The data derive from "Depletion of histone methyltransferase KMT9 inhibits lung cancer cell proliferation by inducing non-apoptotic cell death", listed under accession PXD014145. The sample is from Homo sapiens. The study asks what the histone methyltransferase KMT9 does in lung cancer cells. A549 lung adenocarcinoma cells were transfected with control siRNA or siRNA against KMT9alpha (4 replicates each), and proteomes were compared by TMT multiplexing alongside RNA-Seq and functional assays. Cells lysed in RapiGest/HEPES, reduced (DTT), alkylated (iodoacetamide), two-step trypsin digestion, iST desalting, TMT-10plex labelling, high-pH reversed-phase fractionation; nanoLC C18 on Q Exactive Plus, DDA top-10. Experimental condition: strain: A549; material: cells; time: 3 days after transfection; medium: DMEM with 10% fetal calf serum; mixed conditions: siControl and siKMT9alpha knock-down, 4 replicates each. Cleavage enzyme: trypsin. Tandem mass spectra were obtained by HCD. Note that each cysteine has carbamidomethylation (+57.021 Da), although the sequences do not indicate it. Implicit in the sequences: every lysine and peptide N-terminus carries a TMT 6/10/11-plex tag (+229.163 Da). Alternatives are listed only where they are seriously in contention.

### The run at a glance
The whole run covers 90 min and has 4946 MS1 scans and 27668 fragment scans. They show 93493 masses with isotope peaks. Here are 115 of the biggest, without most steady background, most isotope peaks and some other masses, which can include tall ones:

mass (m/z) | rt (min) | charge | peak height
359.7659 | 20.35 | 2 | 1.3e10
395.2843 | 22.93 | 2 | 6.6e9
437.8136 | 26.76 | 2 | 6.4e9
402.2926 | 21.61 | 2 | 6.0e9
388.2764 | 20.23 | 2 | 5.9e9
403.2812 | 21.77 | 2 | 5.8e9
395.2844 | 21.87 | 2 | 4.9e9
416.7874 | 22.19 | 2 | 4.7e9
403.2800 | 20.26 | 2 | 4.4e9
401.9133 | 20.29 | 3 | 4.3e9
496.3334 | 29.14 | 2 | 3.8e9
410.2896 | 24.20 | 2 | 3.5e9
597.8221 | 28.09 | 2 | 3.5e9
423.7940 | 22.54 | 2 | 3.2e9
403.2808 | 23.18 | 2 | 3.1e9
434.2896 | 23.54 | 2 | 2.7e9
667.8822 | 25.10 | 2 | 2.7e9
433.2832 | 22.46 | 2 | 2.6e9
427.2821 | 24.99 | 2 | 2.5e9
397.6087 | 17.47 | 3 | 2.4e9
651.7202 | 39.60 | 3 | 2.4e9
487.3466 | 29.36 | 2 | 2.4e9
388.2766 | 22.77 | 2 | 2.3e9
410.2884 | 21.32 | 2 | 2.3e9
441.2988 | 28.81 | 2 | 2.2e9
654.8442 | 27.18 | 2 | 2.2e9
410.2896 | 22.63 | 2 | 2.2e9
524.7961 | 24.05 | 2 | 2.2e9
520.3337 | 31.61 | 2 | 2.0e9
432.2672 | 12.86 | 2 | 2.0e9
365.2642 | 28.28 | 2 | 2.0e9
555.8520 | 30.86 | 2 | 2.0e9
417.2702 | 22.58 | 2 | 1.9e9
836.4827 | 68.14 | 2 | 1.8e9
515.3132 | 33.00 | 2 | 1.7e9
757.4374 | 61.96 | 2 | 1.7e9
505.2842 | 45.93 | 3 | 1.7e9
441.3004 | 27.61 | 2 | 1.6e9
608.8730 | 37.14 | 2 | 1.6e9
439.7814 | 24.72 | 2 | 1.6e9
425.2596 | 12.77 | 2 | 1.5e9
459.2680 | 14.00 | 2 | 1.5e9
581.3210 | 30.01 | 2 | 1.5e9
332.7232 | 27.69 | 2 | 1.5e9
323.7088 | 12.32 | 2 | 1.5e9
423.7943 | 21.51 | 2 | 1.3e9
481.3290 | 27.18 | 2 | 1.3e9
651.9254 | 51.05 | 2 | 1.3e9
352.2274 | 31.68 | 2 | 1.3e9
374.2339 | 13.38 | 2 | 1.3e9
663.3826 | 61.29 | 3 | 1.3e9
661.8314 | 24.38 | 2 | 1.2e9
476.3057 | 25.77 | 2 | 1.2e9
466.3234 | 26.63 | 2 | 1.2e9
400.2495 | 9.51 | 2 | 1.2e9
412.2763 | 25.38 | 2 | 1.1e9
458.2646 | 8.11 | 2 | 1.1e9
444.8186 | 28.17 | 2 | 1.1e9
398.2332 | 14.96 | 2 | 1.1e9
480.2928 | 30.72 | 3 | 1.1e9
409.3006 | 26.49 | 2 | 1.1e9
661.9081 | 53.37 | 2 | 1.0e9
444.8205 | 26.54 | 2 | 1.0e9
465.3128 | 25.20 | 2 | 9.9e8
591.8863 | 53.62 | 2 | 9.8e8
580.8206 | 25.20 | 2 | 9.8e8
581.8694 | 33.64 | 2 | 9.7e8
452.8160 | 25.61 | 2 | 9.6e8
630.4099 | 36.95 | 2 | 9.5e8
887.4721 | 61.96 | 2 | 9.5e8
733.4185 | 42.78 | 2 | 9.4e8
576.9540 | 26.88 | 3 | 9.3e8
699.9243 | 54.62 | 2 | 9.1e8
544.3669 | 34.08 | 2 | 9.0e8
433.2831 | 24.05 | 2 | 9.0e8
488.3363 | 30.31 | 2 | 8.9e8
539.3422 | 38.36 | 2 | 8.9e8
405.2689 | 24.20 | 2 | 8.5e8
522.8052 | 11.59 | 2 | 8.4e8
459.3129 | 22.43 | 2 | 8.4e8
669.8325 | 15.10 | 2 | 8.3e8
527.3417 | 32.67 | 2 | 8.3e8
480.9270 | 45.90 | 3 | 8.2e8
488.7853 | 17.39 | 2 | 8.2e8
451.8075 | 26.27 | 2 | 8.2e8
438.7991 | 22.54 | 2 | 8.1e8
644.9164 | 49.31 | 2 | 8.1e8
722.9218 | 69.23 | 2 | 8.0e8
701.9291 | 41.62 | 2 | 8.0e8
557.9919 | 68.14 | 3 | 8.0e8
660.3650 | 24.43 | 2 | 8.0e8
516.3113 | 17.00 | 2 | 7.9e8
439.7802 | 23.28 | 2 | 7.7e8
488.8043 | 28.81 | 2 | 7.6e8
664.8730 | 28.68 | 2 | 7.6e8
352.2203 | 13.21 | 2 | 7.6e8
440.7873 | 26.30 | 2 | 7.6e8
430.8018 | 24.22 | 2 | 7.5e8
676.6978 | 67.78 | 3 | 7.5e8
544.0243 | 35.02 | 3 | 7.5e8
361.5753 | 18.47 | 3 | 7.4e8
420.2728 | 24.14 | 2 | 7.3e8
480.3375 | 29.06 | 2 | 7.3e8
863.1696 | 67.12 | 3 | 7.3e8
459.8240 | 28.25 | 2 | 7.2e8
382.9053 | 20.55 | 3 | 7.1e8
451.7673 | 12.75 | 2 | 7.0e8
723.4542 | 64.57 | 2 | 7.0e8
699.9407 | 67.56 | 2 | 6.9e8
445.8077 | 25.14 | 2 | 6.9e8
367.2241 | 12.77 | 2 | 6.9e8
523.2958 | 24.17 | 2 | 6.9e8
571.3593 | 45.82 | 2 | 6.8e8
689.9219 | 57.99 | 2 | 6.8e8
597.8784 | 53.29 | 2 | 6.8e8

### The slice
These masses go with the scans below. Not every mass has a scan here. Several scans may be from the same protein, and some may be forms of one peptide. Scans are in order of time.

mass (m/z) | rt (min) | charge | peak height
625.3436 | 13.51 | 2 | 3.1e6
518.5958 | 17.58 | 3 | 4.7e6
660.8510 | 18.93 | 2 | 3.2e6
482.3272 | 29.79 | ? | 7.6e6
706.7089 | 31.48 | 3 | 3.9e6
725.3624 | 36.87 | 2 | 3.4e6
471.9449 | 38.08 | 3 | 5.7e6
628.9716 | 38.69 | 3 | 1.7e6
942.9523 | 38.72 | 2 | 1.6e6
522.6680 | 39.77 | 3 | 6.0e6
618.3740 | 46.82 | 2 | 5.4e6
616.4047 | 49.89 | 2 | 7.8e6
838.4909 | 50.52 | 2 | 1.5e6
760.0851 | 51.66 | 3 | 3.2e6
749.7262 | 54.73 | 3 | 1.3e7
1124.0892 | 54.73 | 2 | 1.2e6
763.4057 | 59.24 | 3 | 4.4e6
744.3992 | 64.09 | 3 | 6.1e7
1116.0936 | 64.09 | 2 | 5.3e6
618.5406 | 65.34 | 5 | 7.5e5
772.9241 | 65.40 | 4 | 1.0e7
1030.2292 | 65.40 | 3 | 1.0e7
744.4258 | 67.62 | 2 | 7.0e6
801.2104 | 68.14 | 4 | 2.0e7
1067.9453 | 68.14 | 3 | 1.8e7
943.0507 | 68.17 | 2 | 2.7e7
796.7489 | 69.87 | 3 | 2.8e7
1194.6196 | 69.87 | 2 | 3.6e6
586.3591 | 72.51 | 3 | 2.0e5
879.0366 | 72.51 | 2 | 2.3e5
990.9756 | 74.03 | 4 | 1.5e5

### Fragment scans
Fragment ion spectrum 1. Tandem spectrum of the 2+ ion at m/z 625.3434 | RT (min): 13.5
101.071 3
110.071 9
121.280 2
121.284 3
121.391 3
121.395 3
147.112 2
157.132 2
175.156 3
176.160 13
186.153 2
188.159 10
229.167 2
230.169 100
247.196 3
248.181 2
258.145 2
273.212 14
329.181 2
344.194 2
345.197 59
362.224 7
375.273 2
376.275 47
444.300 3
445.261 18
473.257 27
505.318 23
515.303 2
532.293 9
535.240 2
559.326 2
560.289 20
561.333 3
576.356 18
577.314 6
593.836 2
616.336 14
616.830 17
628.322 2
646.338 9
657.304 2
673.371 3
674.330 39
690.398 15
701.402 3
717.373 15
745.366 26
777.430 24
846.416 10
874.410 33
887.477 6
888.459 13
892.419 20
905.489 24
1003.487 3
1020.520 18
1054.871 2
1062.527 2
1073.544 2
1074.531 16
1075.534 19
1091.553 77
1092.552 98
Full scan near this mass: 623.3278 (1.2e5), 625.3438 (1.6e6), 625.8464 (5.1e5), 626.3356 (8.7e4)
Proposed sequence: DQSNAEK
Confidence: firm
Protein: Oxysterol-binding protein-related protein 9 (OSBPL9, Q96SU4)
Labelled peaks: Imm-Q 101.071; tag ion 230.169; b(1) 345.197; y(1) 376.275; a(2) 445.261; b(2) 473.257; y(2) 505.318; a(3) 532.293; y(3)-17 559.326; b(3) 560.289; y(3) 576.356; parent-18^2 616.336; parent-17^2 616.830; a(4) 646.338; b(4)-17 657.304; y(4)-17 673.371; b(4) 674.330; y(4) 690.398; a(5) 717.373; b(5) 745.366; y(5) 777.430; a(6) 846.416; b(6) 874.410; y(6)-18 887.477; y(6)-17 888.459; y(6) 905.489

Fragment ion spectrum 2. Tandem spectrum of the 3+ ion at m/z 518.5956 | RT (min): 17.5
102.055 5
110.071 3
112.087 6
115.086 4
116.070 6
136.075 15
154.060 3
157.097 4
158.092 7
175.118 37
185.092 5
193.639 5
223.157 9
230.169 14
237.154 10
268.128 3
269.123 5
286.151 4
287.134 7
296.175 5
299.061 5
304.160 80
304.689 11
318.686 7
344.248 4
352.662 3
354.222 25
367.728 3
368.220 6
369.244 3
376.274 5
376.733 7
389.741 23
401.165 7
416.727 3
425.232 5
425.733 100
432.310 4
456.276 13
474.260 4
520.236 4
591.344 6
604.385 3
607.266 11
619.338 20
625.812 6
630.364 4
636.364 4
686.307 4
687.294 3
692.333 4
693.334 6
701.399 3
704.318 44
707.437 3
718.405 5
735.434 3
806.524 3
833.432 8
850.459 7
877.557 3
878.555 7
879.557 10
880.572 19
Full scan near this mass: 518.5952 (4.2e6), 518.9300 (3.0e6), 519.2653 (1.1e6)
Proposed sequence: RSYVDPSTDER
Confidence: firm
Protein: Plectin (PLEC, Q15149)
Labelled peaks: Imm-E 102.055; Imm-R-17 112.087; Imm-Y 136.075; internal PS-28 157.097; y(1)-17 158.092; y(1) 175.118; internal PS 185.092; b(1)^2 193.639; tag ion 230.169; b(2)^2 237.154; y(2)-18 286.151; y(2)-17 287.134; y(2) 304.160; b(3)^2 318.686; y(6)^2 352.662; b(4)^2 368.220; internal DPST 401.165; b(5)-18^2 416.727; b(5)^2 425.733; b(2)-17 456.276; b(6)^2 474.260; y(4) 520.236; y(5) 607.266; b(3)-17 619.338; b(9)^2 625.812; b(3) 636.364; y(6)-18 686.307; y(6)-17 687.294; y(6) 704.318; a(4) 707.437; b(4)-17 718.405; b(4) 735.434; b(5)-17 833.432; b(5) 850.459

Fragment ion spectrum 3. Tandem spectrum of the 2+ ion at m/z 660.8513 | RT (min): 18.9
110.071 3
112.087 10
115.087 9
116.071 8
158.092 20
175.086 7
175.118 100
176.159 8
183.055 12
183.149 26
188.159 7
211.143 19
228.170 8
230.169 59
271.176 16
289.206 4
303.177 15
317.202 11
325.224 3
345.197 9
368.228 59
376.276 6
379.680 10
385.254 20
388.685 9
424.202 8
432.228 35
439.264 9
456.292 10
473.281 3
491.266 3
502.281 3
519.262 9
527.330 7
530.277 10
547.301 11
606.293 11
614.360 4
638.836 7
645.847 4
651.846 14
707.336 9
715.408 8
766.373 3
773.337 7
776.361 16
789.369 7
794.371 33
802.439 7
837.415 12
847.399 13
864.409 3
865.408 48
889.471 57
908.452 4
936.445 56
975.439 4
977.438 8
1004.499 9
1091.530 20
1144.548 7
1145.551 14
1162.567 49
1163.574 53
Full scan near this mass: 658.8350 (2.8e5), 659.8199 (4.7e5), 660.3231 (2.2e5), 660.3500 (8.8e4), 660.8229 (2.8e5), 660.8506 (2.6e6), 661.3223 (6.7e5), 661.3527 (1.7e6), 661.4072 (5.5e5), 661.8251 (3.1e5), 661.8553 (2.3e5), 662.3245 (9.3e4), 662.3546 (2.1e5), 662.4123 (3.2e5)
Proposed sequence: SDSSTSAAPLR
Confidence: firm
Protein: Peroxisome assembly protein 26 (PEX26, Q7Z412)
Labelled peaks: Imm-R-17 112.087; y(1)-17 158.092; y(1) 175.118; internal PL-28 183.149; internal PL 211.143; tag ion 230.169; y(2)-17 271.176; a(1) 289.206; b(1) 317.202; y(3)-17 368.228; y(3) 385.254; b(2) 432.228; y(4)-17 439.264; y(4) 456.292; a(3) 491.266; b(3) 519.262; y(5) 527.330; b(4) 606.293; y(6) 614.360; parent-18^2 651.846; b(5) 707.336; y(7) 715.408; a(6) 766.373; b(6)-18 776.361; b(6) 794.371; y(8) 802.439; a(7) 837.415; b(7)-18 847.399; b(7) 865.408; y(9) 889.471; a(8) 908.452; b(8) 936.445; y(10) 1004.499

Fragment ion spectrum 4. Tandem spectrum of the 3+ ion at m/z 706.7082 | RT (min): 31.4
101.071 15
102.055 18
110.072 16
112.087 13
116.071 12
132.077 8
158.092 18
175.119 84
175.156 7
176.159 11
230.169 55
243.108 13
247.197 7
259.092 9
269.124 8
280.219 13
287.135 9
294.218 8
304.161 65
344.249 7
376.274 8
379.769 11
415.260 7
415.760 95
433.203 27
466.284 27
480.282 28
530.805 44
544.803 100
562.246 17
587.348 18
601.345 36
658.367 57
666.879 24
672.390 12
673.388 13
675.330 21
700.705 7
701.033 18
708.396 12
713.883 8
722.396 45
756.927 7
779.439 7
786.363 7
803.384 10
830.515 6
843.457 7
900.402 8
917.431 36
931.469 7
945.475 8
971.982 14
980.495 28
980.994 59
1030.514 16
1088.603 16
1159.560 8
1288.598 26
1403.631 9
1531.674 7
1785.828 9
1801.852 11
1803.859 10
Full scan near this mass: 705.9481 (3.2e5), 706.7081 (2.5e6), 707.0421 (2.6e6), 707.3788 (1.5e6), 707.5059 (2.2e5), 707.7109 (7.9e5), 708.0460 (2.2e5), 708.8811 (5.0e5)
Proposed sequence: KQDEEINQIEEER
Confidence: firm
Protein: SH2 domain-containing protein 4A (SH2D4A, Q9H788)
Labelled peaks: Imm-Q 101.071; Imm-E 102.055; Imm-R-17 112.087; y(1)-17 158.092; y(1) 175.119; tag ion 230.169; internal NQ 243.108; internal EE 259.092; y(2)-17 287.135; b(1)^2 294.218; y(2) 304.161; b(3)^2 415.760; y(3) 433.203; b(4)^2 480.282; b(5)^2 544.803; y(4) 562.246; b(6)^2 601.345; b(7)^2 658.367; y(5) 675.330; parent-18^3 700.705; parent-17^3 701.033; b(8)-17^2 713.883; b(8)^2 722.396; y(6)-17 786.363; y(6) 803.384; b(3) 830.515; b(10)^2 843.457; y(7)-17 900.402; y(7) 917.431; y(8) 1030.514; b(5) 1088.603; y(9) 1159.560; y(10) 1288.598; y(11) 1403.631; y(12) 1531.674

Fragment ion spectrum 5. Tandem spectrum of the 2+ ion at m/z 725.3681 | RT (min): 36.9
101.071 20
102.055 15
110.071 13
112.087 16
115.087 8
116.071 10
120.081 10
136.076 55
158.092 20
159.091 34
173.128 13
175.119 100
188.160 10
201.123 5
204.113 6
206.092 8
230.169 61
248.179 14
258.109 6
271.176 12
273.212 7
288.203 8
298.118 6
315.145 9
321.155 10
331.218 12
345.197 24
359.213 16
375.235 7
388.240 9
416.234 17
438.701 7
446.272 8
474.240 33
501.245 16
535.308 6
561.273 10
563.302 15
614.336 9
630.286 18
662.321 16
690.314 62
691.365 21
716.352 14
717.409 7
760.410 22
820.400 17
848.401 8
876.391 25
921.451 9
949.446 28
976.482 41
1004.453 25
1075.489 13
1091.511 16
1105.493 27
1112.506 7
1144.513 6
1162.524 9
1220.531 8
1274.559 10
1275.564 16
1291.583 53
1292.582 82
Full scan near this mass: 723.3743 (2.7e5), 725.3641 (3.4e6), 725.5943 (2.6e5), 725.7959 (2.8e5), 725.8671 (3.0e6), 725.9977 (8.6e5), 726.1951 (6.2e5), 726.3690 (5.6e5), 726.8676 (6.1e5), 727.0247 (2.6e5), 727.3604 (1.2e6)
Proposed sequence: EDSEWQASLR
Confidence: good
Protein: SH2 domain-containing protein 4A (SH2D4A, Q9H788)
Labelled peaks: Imm-Q 101.071; Imm-E 102.055; Imm-R-17 112.087; y(1)-17 158.092; Imm-W 159.091; internal SL-28 173.128; y(1) 175.119; internal SL 201.123; tag ion 230.169; y(2)-17 271.176; y(2) 288.203; internal WQ 315.145; a(1) 331.218; b(1) 359.213; y(3) 375.235; y(4) 446.272; b(2) 474.240; b(3) 561.273; a(4) 662.321; b(4) 690.314; parent-18^2 716.352; y(6) 760.410; a(5) 848.401; b(5) 876.391; y(8) 976.482; b(6) 1004.453; b(7) 1075.489; y(9) 1091.511; b(8)-18 1144.513; b(8) 1162.524

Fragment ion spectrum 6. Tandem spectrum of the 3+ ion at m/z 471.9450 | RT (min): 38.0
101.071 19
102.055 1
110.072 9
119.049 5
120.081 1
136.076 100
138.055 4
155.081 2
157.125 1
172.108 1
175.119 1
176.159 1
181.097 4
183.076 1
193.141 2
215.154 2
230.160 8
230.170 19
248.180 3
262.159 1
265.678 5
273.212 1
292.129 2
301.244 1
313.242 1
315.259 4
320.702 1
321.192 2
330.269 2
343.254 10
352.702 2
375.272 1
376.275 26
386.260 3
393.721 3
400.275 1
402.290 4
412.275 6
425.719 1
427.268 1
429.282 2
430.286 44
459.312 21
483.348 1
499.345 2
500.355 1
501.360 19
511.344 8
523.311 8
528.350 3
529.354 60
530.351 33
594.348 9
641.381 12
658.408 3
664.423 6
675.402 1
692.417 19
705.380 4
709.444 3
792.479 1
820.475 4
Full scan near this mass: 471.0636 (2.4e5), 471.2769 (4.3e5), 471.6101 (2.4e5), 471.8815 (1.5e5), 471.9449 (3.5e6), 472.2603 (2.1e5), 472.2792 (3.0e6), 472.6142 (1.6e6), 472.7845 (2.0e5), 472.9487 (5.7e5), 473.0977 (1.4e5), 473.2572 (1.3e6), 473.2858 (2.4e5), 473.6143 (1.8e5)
Proposed sequence: LSVYQAM(+15.99)K
Confidence: firm
Protein: Plectin (PLEC, Q15149)
Labelled peaks: Imm-Q 101.071; Imm-Y 136.076; y(2)-64^2 230.160; tag ion 230.170; y(2)^2 262.159; internal YQ 292.129; a(1) 315.259; b(1) 343.254; y(1) 376.275; a(2) 402.290; b(2)-18 412.275; b(2) 430.286; y(2)-64 459.312; a(3) 501.360; b(3)-18 511.344; y(2) 523.311; b(3) 529.354; y(3)-64 530.351; y(3) 594.348; y(4)-64 658.408; a(4) 664.423; b(4) 692.417; y(4)-17 705.380; a(5) 792.479; b(5) 820.475

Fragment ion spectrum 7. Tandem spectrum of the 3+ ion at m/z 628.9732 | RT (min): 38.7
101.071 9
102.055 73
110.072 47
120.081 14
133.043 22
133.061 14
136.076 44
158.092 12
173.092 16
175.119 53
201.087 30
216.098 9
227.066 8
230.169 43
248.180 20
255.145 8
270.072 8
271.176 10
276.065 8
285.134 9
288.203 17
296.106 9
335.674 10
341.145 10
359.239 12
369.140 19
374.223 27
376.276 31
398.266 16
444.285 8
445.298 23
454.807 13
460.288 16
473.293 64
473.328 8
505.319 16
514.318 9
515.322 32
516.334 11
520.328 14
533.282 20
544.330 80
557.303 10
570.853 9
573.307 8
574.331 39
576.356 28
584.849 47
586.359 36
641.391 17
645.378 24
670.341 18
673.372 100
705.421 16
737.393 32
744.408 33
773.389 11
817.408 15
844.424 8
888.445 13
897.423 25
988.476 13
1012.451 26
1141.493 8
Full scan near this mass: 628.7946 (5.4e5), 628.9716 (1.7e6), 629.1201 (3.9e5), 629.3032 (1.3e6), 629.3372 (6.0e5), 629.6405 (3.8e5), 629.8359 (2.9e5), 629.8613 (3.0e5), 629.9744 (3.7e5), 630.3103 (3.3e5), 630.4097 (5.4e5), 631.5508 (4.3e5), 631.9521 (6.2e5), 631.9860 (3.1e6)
Proposed sequence: GSVAEAEDCYNTALR
Confidence: firm
Protein: UDP-N-acetylglucosamine--peptide N-acetylglucosaminyltransferase 110 kDa subunit (OGT, O15294)
Labelled peaks: Imm-E 102.055; Imm-C(cam) 133.043; Imm-Y 136.076; y(1)-17 158.092; internal TA 173.092; y(1) 175.119; internal AE 201.087; internal NT 216.098; tag ion 230.169; y(2)-17 271.176; internal DC 276.065; y(2) 288.203; y(3) 359.239; b(2) 374.223; a(3) 445.298; y(4) 460.288; b(3) 473.293; a(4) 516.334; b(4) 544.330; y(5)-17 557.303; y(5) 574.331; a(5) 645.378; b(5) 673.372; y(6) 737.393; b(6) 744.408; y(7) 897.423; b(8) 988.476; y(8) 1012.451; y(9) 1141.493

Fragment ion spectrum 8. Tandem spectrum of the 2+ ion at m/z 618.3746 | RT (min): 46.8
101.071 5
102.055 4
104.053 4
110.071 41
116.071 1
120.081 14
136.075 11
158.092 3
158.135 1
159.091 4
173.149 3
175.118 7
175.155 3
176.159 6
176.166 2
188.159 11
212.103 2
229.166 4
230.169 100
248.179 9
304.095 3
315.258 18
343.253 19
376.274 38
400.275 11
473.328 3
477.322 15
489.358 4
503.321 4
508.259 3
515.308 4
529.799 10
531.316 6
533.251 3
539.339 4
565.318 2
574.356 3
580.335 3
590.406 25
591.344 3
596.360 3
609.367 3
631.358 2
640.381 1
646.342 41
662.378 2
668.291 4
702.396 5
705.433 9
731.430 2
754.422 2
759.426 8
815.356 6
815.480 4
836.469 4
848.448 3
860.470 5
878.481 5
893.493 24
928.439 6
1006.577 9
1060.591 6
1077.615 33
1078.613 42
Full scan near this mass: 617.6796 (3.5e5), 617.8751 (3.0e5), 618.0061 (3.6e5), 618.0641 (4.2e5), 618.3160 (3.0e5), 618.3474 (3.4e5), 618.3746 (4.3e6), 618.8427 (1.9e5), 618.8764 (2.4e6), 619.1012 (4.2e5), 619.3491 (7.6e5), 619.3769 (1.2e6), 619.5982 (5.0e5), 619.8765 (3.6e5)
Proposed sequence: LGMDLTK
Confidence: firm
Protein: Oxysterol-binding protein-related protein 9 (OSBPL9, Q96SU4) (or a close relative)
Labelled peaks: Imm-M 104.053; tag ion 230.169; internal GMD 304.095; a(1) 315.258; b(1) 343.253; y(1) 376.274; b(2) 400.275; y(2) 477.322; a(3) 503.321; b(3) 531.316; y(3) 590.406; parent-18^2 609.367; b(4) 646.342; y(4) 705.433; a(5) 731.430; b(5) 759.426; y(5) 836.469; b(6) 860.470; y(6) 893.493

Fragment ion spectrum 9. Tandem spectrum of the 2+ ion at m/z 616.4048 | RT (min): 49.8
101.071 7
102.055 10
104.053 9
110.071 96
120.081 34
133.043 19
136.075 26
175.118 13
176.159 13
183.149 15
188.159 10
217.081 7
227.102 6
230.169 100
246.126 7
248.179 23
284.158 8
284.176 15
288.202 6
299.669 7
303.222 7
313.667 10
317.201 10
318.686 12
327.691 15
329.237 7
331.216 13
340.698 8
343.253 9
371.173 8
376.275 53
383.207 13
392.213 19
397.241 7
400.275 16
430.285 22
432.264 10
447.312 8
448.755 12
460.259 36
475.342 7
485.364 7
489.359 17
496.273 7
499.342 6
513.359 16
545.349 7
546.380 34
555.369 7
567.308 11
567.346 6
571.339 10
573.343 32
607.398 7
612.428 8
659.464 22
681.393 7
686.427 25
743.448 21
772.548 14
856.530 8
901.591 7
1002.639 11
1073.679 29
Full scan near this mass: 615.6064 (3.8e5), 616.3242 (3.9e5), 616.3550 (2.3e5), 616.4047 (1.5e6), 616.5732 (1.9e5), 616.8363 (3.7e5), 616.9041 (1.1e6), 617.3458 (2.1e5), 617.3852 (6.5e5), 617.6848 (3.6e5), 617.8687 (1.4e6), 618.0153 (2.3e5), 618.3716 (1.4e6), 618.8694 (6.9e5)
Proposed sequence: TELLGLK
Confidence: firm
Protein: Ubiquinol-cytochrome c reductase complex assembly factor 6 (UQCC6, Q69YU5)
Labelled peaks: Imm-E 102.055; tag ion 230.169; a(1) 303.222; b(1) 331.216; y(1) 376.275; a(2) 432.264; b(2) 460.259; y(2) 489.359; a(3) 545.349; y(3) 546.380; b(3) 573.343; parent-18^2 607.398; y(4) 659.464; b(4) 686.427; b(5) 743.448; y(5) 772.548; b(6) 856.530; y(6) 901.591

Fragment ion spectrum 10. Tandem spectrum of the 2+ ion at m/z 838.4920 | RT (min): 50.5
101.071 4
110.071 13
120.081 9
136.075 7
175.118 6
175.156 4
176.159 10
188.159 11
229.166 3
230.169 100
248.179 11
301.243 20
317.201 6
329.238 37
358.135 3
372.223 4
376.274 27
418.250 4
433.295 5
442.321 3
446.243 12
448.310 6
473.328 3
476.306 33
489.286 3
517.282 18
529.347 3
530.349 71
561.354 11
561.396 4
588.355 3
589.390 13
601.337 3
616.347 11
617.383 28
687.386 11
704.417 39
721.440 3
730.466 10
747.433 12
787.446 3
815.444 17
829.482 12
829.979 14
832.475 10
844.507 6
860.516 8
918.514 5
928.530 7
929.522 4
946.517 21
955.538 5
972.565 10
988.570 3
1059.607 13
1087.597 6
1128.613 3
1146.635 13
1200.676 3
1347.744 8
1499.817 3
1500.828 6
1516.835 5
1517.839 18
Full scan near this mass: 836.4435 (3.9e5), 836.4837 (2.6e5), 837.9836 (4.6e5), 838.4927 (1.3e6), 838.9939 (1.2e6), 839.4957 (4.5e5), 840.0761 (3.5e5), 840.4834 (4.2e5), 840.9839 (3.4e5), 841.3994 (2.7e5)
Proposed sequence: VFIDQNLSPGK
Confidence: firm
Protein: Transcription factor Dp-1 (TFDP1, Q14186)
Labelled peaks: Imm-Q 101.071; Imm-F 120.081; tag ion 230.169; a(1) 301.243; b(1) 329.238; internal DQN 358.135; y(1) 376.274; y(2) 433.295; a(2) 448.310; b(2) 476.306; y(3) 530.349; a(3) 561.396; b(3) 589.390; y(4) 617.383; b(4) 704.417; y(5) 730.466; b(5)-17 815.444; parent-18^2 829.482; parent-17^2 829.979; b(5) 832.475; y(6) 844.507; b(6) 946.517; y(7)-17 955.538; y(7) 972.565; b(7) 1059.607; y(8) 1087.597; b(8)-18 1128.613; b(8) 1146.635; y(9) 1200.676; y(10) 1347.744

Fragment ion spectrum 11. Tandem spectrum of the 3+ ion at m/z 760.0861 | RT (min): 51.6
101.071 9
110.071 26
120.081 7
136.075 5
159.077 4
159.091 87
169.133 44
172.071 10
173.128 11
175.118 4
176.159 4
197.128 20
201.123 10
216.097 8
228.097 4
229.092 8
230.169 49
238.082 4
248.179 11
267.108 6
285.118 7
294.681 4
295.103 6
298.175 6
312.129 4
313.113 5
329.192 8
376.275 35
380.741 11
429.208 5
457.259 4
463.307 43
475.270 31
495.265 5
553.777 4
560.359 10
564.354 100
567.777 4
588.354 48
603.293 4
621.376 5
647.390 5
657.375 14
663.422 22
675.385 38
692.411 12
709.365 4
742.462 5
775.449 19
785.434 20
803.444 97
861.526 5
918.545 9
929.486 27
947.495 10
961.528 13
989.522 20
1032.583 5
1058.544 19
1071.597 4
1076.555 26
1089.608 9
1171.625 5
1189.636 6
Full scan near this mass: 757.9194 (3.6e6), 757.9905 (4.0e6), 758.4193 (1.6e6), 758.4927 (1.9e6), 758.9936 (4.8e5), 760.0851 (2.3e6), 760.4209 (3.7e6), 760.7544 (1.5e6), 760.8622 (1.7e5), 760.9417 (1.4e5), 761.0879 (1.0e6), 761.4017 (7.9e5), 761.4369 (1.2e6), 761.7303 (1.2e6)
Proposed sequence: GSTLSQWSLGNGTPVTSK
Confidence: firm
Protein: Endoplasmic reticulum metallopeptidase 1 (ERMP1, Q7Z2K6)
Labelled peaks: Imm-Q 101.071; internal GT 159.077; Imm-W 159.091; internal PV-28 169.133; internal GN 172.071; internal LS-28 173.128; internal PV 197.128; internal LS 201.123; internal SQ 216.097; internal GNG 229.092; tag ion 230.169; internal TPV 298.175; y(1) 376.275; y(5)^2 380.741; b(3)-18 457.259; y(2) 463.307; b(3) 475.270; a(4) 560.359; y(3) 564.354; b(4) 588.354; a(5) 647.390; b(5)-18 657.375; y(4) 663.422; b(5) 675.385; y(5)-18 742.462; a(6) 775.449; b(6)-18 785.434; b(6) 803.444; y(6) 861.526; y(7) 918.545; a(7) 961.528; b(7) 989.522; y(8) 1032.583; b(8)-18 1058.544; y(9)-18 1071.597; b(8) 1076.555; y(9) 1089.608; b(9)-18 1171.625; b(9) 1189.636

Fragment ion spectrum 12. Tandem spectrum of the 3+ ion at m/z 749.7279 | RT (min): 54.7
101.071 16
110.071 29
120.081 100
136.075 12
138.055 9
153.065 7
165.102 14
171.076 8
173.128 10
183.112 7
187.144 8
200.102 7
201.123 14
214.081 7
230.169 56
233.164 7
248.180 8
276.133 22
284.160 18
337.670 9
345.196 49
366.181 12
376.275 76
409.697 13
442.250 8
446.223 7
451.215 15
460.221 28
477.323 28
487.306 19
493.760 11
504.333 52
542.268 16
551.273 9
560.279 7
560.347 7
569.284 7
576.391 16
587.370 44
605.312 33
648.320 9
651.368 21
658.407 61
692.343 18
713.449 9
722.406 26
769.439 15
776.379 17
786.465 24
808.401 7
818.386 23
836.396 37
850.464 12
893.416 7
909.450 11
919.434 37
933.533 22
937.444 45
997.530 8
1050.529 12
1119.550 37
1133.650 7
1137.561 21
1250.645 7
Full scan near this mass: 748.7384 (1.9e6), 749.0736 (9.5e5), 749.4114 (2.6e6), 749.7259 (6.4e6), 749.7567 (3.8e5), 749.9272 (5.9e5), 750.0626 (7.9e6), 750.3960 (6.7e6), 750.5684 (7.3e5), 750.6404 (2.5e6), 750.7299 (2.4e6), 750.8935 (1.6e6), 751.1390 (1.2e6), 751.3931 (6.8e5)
Proposed sequence: DPYSGSTISLFQAM(+15.99)QK
Confidence: firm
Protein: Plectin (PLEC, Q15149)
Labelled peaks: Imm-Q 101.071; Imm-F 120.081; Imm-Y 136.075; internal IS-28 173.128; internal IS-18 183.112; internal QA 200.102; internal IS 201.123; tag ion 230.169; internal FQ 276.133; b(1) 345.196; y(1) 376.275; b(2) 442.250; y(2)-17 487.306; y(2) 504.333; y(3)-64 587.370; b(3) 605.312; y(3) 651.368; y(4)-64 658.407; b(4) 692.343; y(4) 722.406; y(5)-64 786.465; a(6) 808.401; b(6)-18 818.386; b(6) 836.396; y(5) 850.464; a(7) 909.450; b(7)-18 919.434; y(6)-64 933.533; b(7) 937.444; y(6) 997.530; b(8) 1050.529; b(9)-18 1119.550; y(8)-64 1133.650; b(9) 1137.561; b(10) 1250.645

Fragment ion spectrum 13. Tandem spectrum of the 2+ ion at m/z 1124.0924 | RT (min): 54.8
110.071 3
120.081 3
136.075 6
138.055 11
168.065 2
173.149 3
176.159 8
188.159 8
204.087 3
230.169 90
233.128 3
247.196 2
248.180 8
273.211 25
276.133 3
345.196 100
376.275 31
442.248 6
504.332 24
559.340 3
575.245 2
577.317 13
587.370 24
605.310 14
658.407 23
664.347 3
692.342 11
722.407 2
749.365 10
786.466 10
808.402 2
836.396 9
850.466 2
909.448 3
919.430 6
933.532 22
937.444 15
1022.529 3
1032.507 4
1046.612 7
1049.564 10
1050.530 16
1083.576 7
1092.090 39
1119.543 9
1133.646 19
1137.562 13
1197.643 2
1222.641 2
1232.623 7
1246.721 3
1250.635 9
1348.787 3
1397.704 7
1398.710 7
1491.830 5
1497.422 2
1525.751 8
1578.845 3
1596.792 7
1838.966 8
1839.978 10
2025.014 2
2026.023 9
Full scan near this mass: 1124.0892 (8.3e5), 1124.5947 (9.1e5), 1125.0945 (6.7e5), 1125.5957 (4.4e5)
Same neutral mass as scan 12, in a different charge state and at about the same time. The peaks in common include scan 12's b(7), b(8), b(9), b(10), y(1), y(2), y(4) and y(5).
Proposed sequence: DPYSGSTISLFQAM(+15.99)QK
Confidence: firm
Protein: Plectin (PLEC, Q15149)
Labelled peaks: Imm-F 120.081; Imm-Y 136.075; tag ion 230.169; internal FQ 276.133; b(1) 345.196; y(1) 376.275; b(2) 442.248; y(2) 504.332; a(3) 577.317; y(3)-64 587.370; b(3) 605.310; y(4)-64 658.407; a(4) 664.347; b(4) 692.342; y(4) 722.407; b(5) 749.365; y(5)-64 786.466; a(6) 808.402; b(6) 836.396; y(5) 850.466; a(7) 909.448; b(7)-18 919.430; y(6)-64 933.532; b(7) 937.444; a(8) 1022.529; b(8)-18 1032.507; y(7)-64 1046.612; b(8) 1050.530; parent-64^2 1092.090; b(9)-18 1119.543; y(8)-64 1133.646; b(9) 1137.562; y(8) 1197.643; a(10) 1222.641; b(10)-18 1232.623; b(10) 1250.635; b(11) 1397.704; b(11) 13C 1398.710; y(12)-64 1491.830; b(12) 1525.751; b(13) 1596.792

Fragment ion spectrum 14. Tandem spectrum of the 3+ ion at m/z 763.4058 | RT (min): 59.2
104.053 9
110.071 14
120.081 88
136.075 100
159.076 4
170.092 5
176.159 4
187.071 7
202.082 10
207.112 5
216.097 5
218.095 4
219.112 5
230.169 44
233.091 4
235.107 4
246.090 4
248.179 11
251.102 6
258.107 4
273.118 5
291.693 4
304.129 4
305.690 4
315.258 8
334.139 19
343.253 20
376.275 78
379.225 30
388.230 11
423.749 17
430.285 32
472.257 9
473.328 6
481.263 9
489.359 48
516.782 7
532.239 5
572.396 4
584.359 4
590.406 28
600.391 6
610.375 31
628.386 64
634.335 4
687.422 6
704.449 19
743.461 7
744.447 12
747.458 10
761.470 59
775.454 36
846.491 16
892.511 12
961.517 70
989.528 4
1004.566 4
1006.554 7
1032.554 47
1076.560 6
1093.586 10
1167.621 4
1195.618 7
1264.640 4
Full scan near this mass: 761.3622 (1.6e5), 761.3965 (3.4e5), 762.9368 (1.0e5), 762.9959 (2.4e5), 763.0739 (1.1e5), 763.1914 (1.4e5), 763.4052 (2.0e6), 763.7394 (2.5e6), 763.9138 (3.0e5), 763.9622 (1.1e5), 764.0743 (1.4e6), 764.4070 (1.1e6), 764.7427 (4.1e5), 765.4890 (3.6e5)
Proposed sequence: ISPTFADAYSNMGNTLK
Confidence: firm
Protein: UDP-N-acetylglucosamine--peptide N-acetylglucosaminyltransferase 110 kDa subunit (OGT, O15294)
Labelled peaks: Imm-M 104.053; Imm-F 120.081; Imm-Y 136.075; internal AD-28 159.076; internal AD 187.071; internal SN 202.082; internal AY-28 207.112; internal NT 216.097; internal NM-28 218.095; internal FA 219.112; tag ion 230.169; internal YS-18 233.091; internal AY 235.107; internal NM 246.090; internal YS 251.102; internal ADA 258.107; internal GNT 273.118; a(1) 315.258; internal FAD 334.139; b(1) 343.253; y(1) 376.275; b(2) 430.285; y(2) 489.359; internal PTFAD 532.239; y(3)-18 572.396; y(3) 590.406; a(4) 600.391; b(4)-18 610.375; b(4) 628.386; y(4)-17 687.422; y(4) 704.449; y(5)-18 743.461; y(5)-17 744.447; a(5) 747.458; y(5) 761.470; b(5) 775.454; b(6) 846.491; y(6) 892.511; b(7) 961.517; y(7)-17 989.528; a(8) 1004.566; y(7) 1006.554; b(8) 1032.554; y(8)-17 1076.560; y(8) 1093.586; a(9) 1167.621; b(9) 1195.618; b(10)-18 1264.640

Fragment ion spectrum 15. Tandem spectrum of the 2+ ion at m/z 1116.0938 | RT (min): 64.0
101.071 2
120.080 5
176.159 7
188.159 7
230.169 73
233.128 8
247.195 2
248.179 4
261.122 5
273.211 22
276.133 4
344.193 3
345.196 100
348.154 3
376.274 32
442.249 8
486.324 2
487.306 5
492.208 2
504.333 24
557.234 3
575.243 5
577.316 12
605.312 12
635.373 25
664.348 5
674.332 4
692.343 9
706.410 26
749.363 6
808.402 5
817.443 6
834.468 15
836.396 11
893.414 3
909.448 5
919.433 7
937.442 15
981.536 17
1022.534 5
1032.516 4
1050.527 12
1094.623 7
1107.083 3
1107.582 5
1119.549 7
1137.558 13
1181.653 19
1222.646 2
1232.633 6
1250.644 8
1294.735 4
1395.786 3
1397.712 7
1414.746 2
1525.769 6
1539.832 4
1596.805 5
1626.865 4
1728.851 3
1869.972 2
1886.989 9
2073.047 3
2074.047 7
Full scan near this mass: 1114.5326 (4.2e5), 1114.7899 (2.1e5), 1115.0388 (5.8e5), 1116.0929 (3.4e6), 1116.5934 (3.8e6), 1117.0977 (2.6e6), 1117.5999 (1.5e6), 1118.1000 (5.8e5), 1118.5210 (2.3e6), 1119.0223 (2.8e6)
Compared with scan 12, the neutral mass is about 15.99 Da lighter. The peaks in common include that scan's b(4), b(6), b(7), b(8), b(9), b(10), y(1) and y(2). Moved by the same mass: scan 12's y(3) to 635.373, y(4) to 706.410, y(5) to 834.468, y(6) to 981.536.
Proposed sequence: DPYSGSTISLFQAMQK
Confidence: firm
Protein: Plectin (PLEC, Q15149)
Labelled peaks: Imm-Q 101.071; Imm-F 120.080; tag ion 230.169; internal PY-28 233.128; internal PY 261.122; internal FQ 276.133; b(1) 345.196; internal PYS 348.154; y(1) 376.274; b(2) 442.249; y(2)-18 486.324; y(2)-17 487.306; internal PYSGS 492.208; y(2) 504.333; a(3) 577.316; b(3) 605.312; y(3) 635.373; a(4) 664.348; b(4)-18 674.332; b(4) 692.343; y(4) 706.410; b(5) 749.363; a(6) 808.402; y(5)-17 817.443; y(5) 834.468; b(6) 836.396; a(7) 909.448; b(7)-18 919.433; b(7) 937.442; y(6) 981.536; a(8) 1022.534; b(8)-18 1032.516; b(8) 1050.527; y(7) 1094.623; parent-18^2 1107.083; parent-17^2 1107.582; b(9)-18 1119.549; b(9) 1137.558; y(8) 1181.653; a(10) 1222.646; b(10)-18 1232.633; b(10) 1250.644; y(9) 1294.735; y(10) 1395.786; b(11) 1397.712; b(12) 1525.769; y(12) 1539.832; b(13) 1596.805; y(13) 1626.865; y(15)-17 1869.972; y(15) 1886.989

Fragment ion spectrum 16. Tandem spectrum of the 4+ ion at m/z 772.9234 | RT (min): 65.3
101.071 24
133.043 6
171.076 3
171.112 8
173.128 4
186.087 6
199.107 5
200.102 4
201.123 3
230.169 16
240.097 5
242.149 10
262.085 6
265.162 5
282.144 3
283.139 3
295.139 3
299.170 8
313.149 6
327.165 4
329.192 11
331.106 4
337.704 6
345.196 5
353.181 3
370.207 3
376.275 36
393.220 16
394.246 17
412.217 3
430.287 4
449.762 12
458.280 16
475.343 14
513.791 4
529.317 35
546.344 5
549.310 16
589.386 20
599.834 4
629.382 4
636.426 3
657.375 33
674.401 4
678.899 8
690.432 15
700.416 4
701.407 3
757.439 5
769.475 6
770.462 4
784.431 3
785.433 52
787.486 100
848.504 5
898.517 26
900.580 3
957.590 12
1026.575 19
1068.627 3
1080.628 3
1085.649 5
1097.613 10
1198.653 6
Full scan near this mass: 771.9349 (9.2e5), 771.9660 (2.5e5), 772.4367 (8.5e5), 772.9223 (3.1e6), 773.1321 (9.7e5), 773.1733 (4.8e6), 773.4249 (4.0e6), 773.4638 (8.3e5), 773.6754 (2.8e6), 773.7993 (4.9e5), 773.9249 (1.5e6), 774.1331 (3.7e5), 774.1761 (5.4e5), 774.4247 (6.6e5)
Proposed sequence: DIAQQLQATCTSLGSSIQGLPTNVK
Confidence: firm
Protein: Perilipin-3 (PLIN3, O60664)
Labelled peaks: Imm-Q 101.071; Imm-C(cam) 133.043; internal LG 171.112; internal SL-28 173.128; internal QG 186.087; internal PT 199.107; internal AQ 200.102; internal SL 201.123; tag ion 230.169; internal QL 242.149; internal TC 262.085; internal PTN-18 295.139; internal IQG 299.170; internal PTN 313.149; b(1) 345.196; internal QQL 370.207; y(1) 376.275; y(5)^2 394.246; internal PTNV 412.217; a(2) 430.287; b(2) 458.280; y(2) 475.343; b(3) 529.317; y(3) 589.386; a(4) 629.382; b(4) 657.375; y(4) 690.432; a(5) 757.439; y(5)-18 769.475; y(5)-17 770.462; b(5) 785.433; y(5) 787.486; b(6) 898.517; y(7) 957.590; b(7) 1026.575; y(8)-17 1068.627; y(8) 1085.649; b(8) 1097.613; b(9) 1198.653

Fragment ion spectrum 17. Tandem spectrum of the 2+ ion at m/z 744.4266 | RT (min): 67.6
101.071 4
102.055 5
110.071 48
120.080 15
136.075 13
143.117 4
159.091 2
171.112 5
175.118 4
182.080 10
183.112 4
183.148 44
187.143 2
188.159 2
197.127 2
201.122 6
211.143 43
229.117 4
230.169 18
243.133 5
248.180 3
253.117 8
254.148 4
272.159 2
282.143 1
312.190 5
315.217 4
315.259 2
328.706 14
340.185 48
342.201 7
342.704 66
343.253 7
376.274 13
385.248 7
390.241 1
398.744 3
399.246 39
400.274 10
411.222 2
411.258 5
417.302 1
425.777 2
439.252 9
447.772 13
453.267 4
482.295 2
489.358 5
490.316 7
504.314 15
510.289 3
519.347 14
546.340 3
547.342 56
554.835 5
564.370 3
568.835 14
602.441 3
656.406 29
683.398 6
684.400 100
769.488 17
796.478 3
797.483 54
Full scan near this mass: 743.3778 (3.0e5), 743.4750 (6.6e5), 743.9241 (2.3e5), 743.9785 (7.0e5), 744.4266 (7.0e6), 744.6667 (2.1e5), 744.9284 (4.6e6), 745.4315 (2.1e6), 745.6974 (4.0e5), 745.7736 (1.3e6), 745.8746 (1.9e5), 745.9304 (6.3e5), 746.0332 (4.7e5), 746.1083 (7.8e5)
Proposed sequence: LGFHLPLEVAY
Confidence: firm
Protein: Plectin (PLEC, Q15149)
Labelled peaks: Imm-E 102.055; Imm-H 110.071; Imm-F 120.080; Imm-Y 136.075; internal VA-28 143.117; internal VA 171.112; y(1) 182.080; internal LP-28 183.148; internal EV-28 201.122; internal LP 211.143; internal EV 229.117; tag ion 230.169; internal LE 243.133; y(2) 253.117; a(1) 315.259; internal PLE 340.185; internal LEV 342.201; b(1) 343.253; b(5)-18^2 390.241; b(5)^2 399.246; b(2) 400.274; internal PLEV 439.252; b(6)^2 447.772; internal LPLE 453.267; b(7)^2 504.314; internal PLEVA 510.289; a(3) 519.347; b(3) 547.342; b(8)^2 568.835; a(4) 656.406; b(4) 684.400; a(5) 769.488; b(5) 797.483

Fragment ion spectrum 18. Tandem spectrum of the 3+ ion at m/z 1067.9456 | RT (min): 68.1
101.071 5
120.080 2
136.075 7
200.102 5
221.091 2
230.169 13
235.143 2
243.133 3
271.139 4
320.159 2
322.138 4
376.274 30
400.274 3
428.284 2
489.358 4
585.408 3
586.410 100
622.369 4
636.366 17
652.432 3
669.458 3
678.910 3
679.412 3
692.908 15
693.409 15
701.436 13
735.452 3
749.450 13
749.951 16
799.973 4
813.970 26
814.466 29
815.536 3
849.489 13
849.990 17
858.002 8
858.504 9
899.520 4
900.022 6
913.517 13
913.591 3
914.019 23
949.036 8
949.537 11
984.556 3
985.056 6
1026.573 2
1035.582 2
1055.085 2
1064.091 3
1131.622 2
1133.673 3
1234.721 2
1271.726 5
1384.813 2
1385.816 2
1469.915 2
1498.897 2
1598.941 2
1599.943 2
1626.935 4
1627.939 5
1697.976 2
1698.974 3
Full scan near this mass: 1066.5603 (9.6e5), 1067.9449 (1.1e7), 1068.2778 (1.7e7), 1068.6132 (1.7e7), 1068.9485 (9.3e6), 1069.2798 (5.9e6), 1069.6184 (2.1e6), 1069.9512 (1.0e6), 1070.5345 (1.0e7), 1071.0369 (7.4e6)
Proposed sequence: GIIRPGTAFELLEAQAATGYVIDPIK
Confidence: firm
Protein: Plectin (PLEC, Q15149)
Labelled peaks: Imm-Q 101.071; Imm-F 120.080; Imm-Y 136.075; internal AQ 200.102; internal GY 221.091; tag ion 230.169; internal EL 243.133; internal AQA 271.139; internal TAF 320.159; internal TGY 322.138; y(1) 376.274; b(2) 400.274; y(2) 489.358; y(3) 586.410; b(10)^2 636.366; b(4)-17 652.432; b(4) 669.458; b(11)^2 692.908; b(11)^2 13C 693.409; y(4) 701.436; b(12)^2 749.450; b(12)^2 13C 749.951; b(13)^2 813.970; b(13)^2 13C 814.466; b(14)^2 849.489; b(14)^2 13C 849.990; b(15)^2 913.517; y(6) 913.591; b(15)^2 13C 914.019; b(16)^2 949.036; b(16)^2 13C 949.537; b(17)^2 984.556; b(17)^2 13C 985.056; b(18)-17^2 1026.573; b(19)-17^2 1055.085; y(8) 1133.673; y(9) 1234.721; b(10) 1271.726; b(11) 1384.813; b(11) 13C 1385.816; a(13) 1598.941; a(13) 13C 1599.943; b(13) 1626.935; b(13) 13C 1627.939; b(14) 1697.976; b(14) 13C 1698.974

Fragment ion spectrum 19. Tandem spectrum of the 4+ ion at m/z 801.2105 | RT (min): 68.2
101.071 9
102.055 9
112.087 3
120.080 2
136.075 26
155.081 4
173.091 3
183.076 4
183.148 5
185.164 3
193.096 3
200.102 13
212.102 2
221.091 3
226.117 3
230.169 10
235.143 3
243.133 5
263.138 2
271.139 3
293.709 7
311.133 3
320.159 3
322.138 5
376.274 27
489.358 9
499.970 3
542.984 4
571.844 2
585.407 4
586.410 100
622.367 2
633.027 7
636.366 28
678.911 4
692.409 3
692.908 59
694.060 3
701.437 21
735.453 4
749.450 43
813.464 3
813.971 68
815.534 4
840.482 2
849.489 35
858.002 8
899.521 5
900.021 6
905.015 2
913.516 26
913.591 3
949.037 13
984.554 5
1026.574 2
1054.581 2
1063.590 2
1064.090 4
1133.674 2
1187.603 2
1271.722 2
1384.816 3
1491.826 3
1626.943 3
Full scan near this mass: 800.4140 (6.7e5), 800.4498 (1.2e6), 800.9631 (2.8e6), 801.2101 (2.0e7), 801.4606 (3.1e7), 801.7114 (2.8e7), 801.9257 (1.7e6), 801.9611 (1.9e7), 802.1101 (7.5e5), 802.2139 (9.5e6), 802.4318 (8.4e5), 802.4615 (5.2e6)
The same neutral mass as scan 18, in a different charge state and at about the same time. Shared peaks include scan 18's b(16)^2, b(17)^2, y(1), y(2), y(3), y(4), y(6) and y(8).
Proposed sequence: GIIRPGTAFELLEAQAATGYVIDPIK
Confidence: firm
Protein: Plectin (PLEC, Q15149)
Labelled peaks: Imm-Q 101.071; Imm-E 102.055; Imm-R-17 112.087; Imm-F 120.080; Imm-Y 136.075; internal PG 155.081; internal TA 173.091; internal GY-28 193.096; internal AQ 200.102; internal GY 221.091; tag ion 230.169; internal YV-28 235.143; internal EL 243.133; internal YV 263.138; internal AQA 271.139; y(3)^2 293.709; internal TAF 320.159; internal TGY 322.138; y(1) 376.274; y(2) 489.358; b(9)^2 571.844; y(3) 586.410; b(10)^2 636.366; b(11)^2 692.908; y(4) 701.437; b(12)^2 749.450; b(13)^2 813.971; b(14)-18^2 840.482; b(14)^2 849.489; b(15)^2 913.516; y(6) 913.591; b(16)^2 949.037; b(17)^2 984.554; b(18)-17^2 1026.574; b(19)-18^2 1054.581; b(19)^2 1063.590; b(19)^2 13C 1064.090; y(8) 1133.674; b(10) 1271.722; b(11) 1384.816; b(13) 1626.943

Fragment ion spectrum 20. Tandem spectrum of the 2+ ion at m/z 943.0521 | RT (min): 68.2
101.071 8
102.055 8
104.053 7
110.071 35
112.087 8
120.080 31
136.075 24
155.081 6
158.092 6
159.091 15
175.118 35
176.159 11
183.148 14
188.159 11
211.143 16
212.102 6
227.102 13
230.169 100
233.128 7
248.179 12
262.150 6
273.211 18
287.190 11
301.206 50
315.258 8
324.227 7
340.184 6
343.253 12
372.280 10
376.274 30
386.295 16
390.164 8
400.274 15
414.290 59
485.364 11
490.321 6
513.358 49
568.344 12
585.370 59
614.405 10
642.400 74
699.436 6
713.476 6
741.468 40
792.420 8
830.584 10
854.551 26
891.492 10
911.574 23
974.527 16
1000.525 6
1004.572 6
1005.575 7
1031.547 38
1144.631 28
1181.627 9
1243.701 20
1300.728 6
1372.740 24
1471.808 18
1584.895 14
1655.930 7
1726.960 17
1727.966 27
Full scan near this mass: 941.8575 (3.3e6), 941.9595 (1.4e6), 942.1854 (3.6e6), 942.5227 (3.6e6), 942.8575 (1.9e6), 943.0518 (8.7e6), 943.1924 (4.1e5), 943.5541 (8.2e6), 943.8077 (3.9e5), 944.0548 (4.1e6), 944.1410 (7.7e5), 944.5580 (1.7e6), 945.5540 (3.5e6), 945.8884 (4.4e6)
Proposed sequence: ALVEVLGPYEPLLSR
Confidence: firm
Protein: Reticulophagy regulator 3 (RETREG3, Q86VR2)
Labelled peaks: Imm-E 102.055; Imm-R-17 112.087; Imm-Y 136.075; internal GP 155.081; y(1)-17 158.092; y(1) 175.118; internal PL-28 183.148; internal PL 211.143; internal EP 227.102; tag ion 230.169; y(2) 262.150; a(1) 273.211; b(1) 301.206; internal PLL 324.227; internal EPL 340.184; a(2) 386.295; internal PYE 390.164; b(2) 414.290; a(3) 485.364; b(3) 513.358; y(5)-17 568.344; y(5) 585.370; a(4) 614.405; b(4) 642.400; a(5) 713.476; b(5) 741.468; b(6) 854.551; b(7) 911.574; y(8) 974.527; y(9) 1031.547; y(10) 1144.631; y(11) 1243.701; b(10) 1300.728; y(12) 1372.740; y(13) 1471.808; y(14) 1584.895

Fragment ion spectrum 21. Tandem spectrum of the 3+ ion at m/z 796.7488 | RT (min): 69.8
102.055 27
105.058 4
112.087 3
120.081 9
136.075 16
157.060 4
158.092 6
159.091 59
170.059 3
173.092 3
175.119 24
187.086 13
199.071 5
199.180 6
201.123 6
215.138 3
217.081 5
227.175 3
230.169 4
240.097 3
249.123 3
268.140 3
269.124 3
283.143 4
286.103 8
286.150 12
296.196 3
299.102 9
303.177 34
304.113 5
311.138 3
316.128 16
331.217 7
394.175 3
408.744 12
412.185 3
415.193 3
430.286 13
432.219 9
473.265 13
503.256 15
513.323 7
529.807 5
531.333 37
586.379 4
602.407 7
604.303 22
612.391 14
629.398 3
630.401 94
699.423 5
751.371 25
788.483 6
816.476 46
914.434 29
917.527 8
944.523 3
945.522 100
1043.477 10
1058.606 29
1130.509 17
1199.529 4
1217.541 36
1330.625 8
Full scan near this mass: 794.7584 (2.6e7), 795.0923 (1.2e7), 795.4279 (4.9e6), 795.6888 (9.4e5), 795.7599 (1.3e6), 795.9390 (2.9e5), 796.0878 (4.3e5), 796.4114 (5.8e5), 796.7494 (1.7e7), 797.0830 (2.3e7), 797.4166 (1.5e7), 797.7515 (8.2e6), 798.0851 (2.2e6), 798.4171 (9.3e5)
Proposed sequence: TVTVWELISSEYFTAEQR
Confidence: firm
Protein: Plectin (PLEC, Q15149)
Labelled peaks: Imm-E 102.055; Imm-R-17 112.087; Imm-F 120.081; Imm-Y 136.075; y(1)-17 158.092; Imm-W 159.091; internal TA 173.092; y(1) 175.119; internal SE-18 199.071; internal LI-28 199.180; internal VT 201.123; internal SE 217.081; internal LI 227.175; tag ion 230.169; internal FT 249.123; internal YF-28 283.143; internal SSE-18 286.103; y(2)-17 286.150; y(2) 303.177; internal SSE 304.113; internal YF 311.138; internal WE 316.128; b(1) 331.217; internal YFT-18 394.175; internal YFT 412.185; y(3)-17 415.193; b(2) 430.286; y(3) 432.219; y(4) 503.256; b(3)-18 513.323; b(3) 531.333; a(4) 602.407; y(5) 604.303; b(4)-18 612.391; b(4) 630.401; y(6) 751.371; a(5) 788.483; b(5) 816.476; y(7) 914.434; a(6) 917.527; b(6) 945.522; y(8) 1043.477; b(7) 1058.606; y(9) 1130.509; y(10)-18 1199.529; y(10) 1217.541; y(11) 1330.625

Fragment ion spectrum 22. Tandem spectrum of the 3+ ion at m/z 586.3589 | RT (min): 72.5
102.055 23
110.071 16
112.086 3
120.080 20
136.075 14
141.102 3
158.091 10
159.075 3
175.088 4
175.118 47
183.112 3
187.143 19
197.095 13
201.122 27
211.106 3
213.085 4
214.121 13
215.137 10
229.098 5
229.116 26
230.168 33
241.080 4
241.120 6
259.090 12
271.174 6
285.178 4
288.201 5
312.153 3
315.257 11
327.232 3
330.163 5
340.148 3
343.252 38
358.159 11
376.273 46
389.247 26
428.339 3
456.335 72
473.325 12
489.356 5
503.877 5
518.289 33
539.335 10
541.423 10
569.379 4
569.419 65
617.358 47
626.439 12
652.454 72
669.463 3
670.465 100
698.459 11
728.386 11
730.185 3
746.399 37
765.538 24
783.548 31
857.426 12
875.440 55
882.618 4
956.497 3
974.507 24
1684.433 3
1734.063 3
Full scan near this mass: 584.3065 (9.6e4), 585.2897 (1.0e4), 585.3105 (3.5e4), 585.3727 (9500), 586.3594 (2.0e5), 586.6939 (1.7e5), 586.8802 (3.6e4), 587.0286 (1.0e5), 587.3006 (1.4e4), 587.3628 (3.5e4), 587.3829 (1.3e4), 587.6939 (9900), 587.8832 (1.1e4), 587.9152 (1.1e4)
Proposed sequence: ILITIVEEVETLR
Confidence: firm
Protein: Plectin (PLEC, Q15149)
Labelled peaks: Imm-E 102.055; Imm-R-17 112.086; y(1)-17 158.091; y(1) 175.118; internal IT-28 187.143; internal VE-28 201.122; internal VE-18 211.106; internal IT 215.137; internal VE 229.116; tag ion 230.168; internal EE-18 241.080; internal EE 259.090; y(2)-17 271.174; y(2) 288.201; internal VET-18 312.153; a(1) 315.257; internal VET 330.163; internal VEE-18 340.148; b(1) 343.252; internal VEE 358.159; y(3) 389.247; a(2) 428.339; b(2) 456.335; y(4) 518.289; a(3) 541.423; b(3) 569.419; y(5) 617.358; b(4)-18 652.454; b(4) 670.465; y(6)-18 728.386; y(6) 746.399; b(5)-18 765.538; b(5) 783.548; y(7)-18 857.426; y(7) 875.440; b(6) 882.618; y(8)-18 956.497; y(8) 974.507

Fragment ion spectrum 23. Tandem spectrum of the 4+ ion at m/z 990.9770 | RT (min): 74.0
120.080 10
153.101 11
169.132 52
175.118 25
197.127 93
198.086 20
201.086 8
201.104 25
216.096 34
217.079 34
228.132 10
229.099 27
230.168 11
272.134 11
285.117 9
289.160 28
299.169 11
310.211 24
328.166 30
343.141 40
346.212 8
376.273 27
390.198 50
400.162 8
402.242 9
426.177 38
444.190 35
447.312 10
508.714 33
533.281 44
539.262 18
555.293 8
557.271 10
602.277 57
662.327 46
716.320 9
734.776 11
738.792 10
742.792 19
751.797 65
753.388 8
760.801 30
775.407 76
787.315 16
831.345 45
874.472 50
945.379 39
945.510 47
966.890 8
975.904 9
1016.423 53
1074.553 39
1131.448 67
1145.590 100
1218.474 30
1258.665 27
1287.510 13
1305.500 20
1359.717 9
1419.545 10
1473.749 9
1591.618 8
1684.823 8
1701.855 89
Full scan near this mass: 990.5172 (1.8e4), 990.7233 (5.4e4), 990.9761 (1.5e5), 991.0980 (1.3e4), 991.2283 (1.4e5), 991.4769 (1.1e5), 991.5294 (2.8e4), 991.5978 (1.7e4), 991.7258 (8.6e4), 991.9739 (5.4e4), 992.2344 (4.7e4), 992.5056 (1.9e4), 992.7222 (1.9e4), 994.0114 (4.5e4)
Proposed sequence: CPDGGDNADSSNTALNMPVIPMNTIAEAVIEMINR isolated at M+1
Confidence: good
Protein: UDP-N-acetylglucosamine--peptide N-acetylglucosaminyltransferase 110 kDa subunit (OGT, O15294)
Labelled peaks: internal PV-28 169.132; y(1) 175.118; internal PV 197.127; internal NT-18 198.086; internal AE 201.086; internal MP-28 201.104; internal NT 216.096; internal LN 228.132; internal MP 229.099; tag ion 230.168; y(2)-17 272.134; y(2) 289.160; internal ALN 299.169; internal PVI 310.211; internal MPV 328.166; internal NMP 343.141; b(1) 390.198; y(3) 402.242; internal PMNT 444.190; y(4) 533.281; internal PMNTI 557.271; b(3) 602.277; y(5) 662.327; b(5) 716.320; y(6) 775.407; b(6) 831.345; y(7) 874.472; b(7) 945.379; y(8) 945.510; b(8) 1016.423; y(9) 1074.553; b(9) 1131.448; y(10) 1145.590; b(10) 1218.474; y(11) 1258.665; b(11)-18 1287.510; b(11) 1305.500; y(12) 1359.717; b(12) 1419.545; y(13) 1473.749; y(15)-17 1684.823; y(15) 1701.855

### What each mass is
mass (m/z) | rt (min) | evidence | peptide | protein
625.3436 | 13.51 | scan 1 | DQSNAEK | OSBPL9
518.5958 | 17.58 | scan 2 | RSYVDPSTDER | PLEC
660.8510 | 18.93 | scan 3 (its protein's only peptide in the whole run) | SDSSTSAAPLR | PEX26 (rests on one peptide)
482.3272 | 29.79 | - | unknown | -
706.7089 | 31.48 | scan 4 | KQDEEINQIEEER | SH2D4A
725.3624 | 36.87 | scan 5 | EDSEWQASLR | SH2D4A
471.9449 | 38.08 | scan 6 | LSVYQAM(+15.99)K | PLEC
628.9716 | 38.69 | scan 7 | GSVAEAEDCYNTALR | OGT
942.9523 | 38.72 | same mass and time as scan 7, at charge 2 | GSVAEAEDCYNTALR | OGT
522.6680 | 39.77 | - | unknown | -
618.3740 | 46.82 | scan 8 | LGMDLTK | OSBPL9 (or a close relative)
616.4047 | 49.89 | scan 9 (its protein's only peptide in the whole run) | TELLGLK | UQCC6 (rests on one peptide)
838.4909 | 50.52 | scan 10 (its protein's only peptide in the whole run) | VFIDQNLSPGK | TFDP1 (rests on one peptide)
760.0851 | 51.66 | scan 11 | GSTLSQWSLGNGTPVTSK | ERMP1
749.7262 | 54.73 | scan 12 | DPYSGSTISLFQAM(+15.99)QK | PLEC
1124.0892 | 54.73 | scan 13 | DPYSGSTISLFQAM(+15.99)QK | PLEC
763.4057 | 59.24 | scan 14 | ISPTFADAYSNMGNTLK | OGT
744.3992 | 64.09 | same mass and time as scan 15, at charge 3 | DPYSGSTISLFQAMQK | PLEC
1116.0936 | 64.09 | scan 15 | DPYSGSTISLFQAMQK | PLEC
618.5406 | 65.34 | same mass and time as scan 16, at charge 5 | DIAQQLQATCTSLGSSIQGLPTNVK | PLIN3
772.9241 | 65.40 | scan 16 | DIAQQLQATCTSLGSSIQGLPTNVK | PLIN3
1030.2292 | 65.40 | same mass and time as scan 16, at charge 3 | DIAQQLQATCTSLGSSIQGLPTNVK | PLIN3
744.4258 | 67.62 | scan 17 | LGFHLPLEVAY | PLEC
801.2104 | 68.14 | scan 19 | GIIRPGTAFELLEAQAATGYVIDPIK | PLEC
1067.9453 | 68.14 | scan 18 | GIIRPGTAFELLEAQAATGYVIDPIK | PLEC
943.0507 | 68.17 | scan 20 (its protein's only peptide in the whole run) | ALVEVLGPYEPLLSR | RETREG3 (rests on one peptide)
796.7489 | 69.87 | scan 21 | TVTVWELISSEYFTAEQR | PLEC
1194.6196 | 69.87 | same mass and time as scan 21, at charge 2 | TVTVWELISSEYFTAEQR | PLEC
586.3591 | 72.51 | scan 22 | ILITIVEEVETLR | PLEC
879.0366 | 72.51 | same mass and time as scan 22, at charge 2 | ILITIVEEVETLR | PLEC
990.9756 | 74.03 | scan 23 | CPDGGDNADSSNTALNMPVIPMNTIAEAVIEMINR isolated at M+1 | OGT

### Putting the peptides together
- Scans 1 and 8: 2 peptides of Oxysterol-binding protein-related protein 9 (OSBPL9, Q96SU4). These scans cover residues 182-188 and 384-390 of its 736 residues. 1 of the peptides could also come from a close relative.
- Scans 2, 6, 12, 13, 15, 17, 18, 19, 21 and 22: 7 peptides of Plectin (PLEC, Q15149). These scans cover residues 3387-3404, 3424-3436, 3575-3590, 3951-3961, 3981-3991, 4084-4091 and 4093-4118 of its 4684 residues.
- Scans 4 and 5: 2 peptides of SH2 domain-containing protein 4A (SH2D4A, Q9H788). These scans cover residues 206-218 and 228-237 of its 454 residues.
- Scans 7, 14 and 23: 3 peptides of UDP-N-acetylglucosamine--peptide N-acetylglucosaminyltransferase 110 kDa subunit (OGT, O15294). These scans cover residues 307-321, 390-406 and 758-792 of its 1046 residues.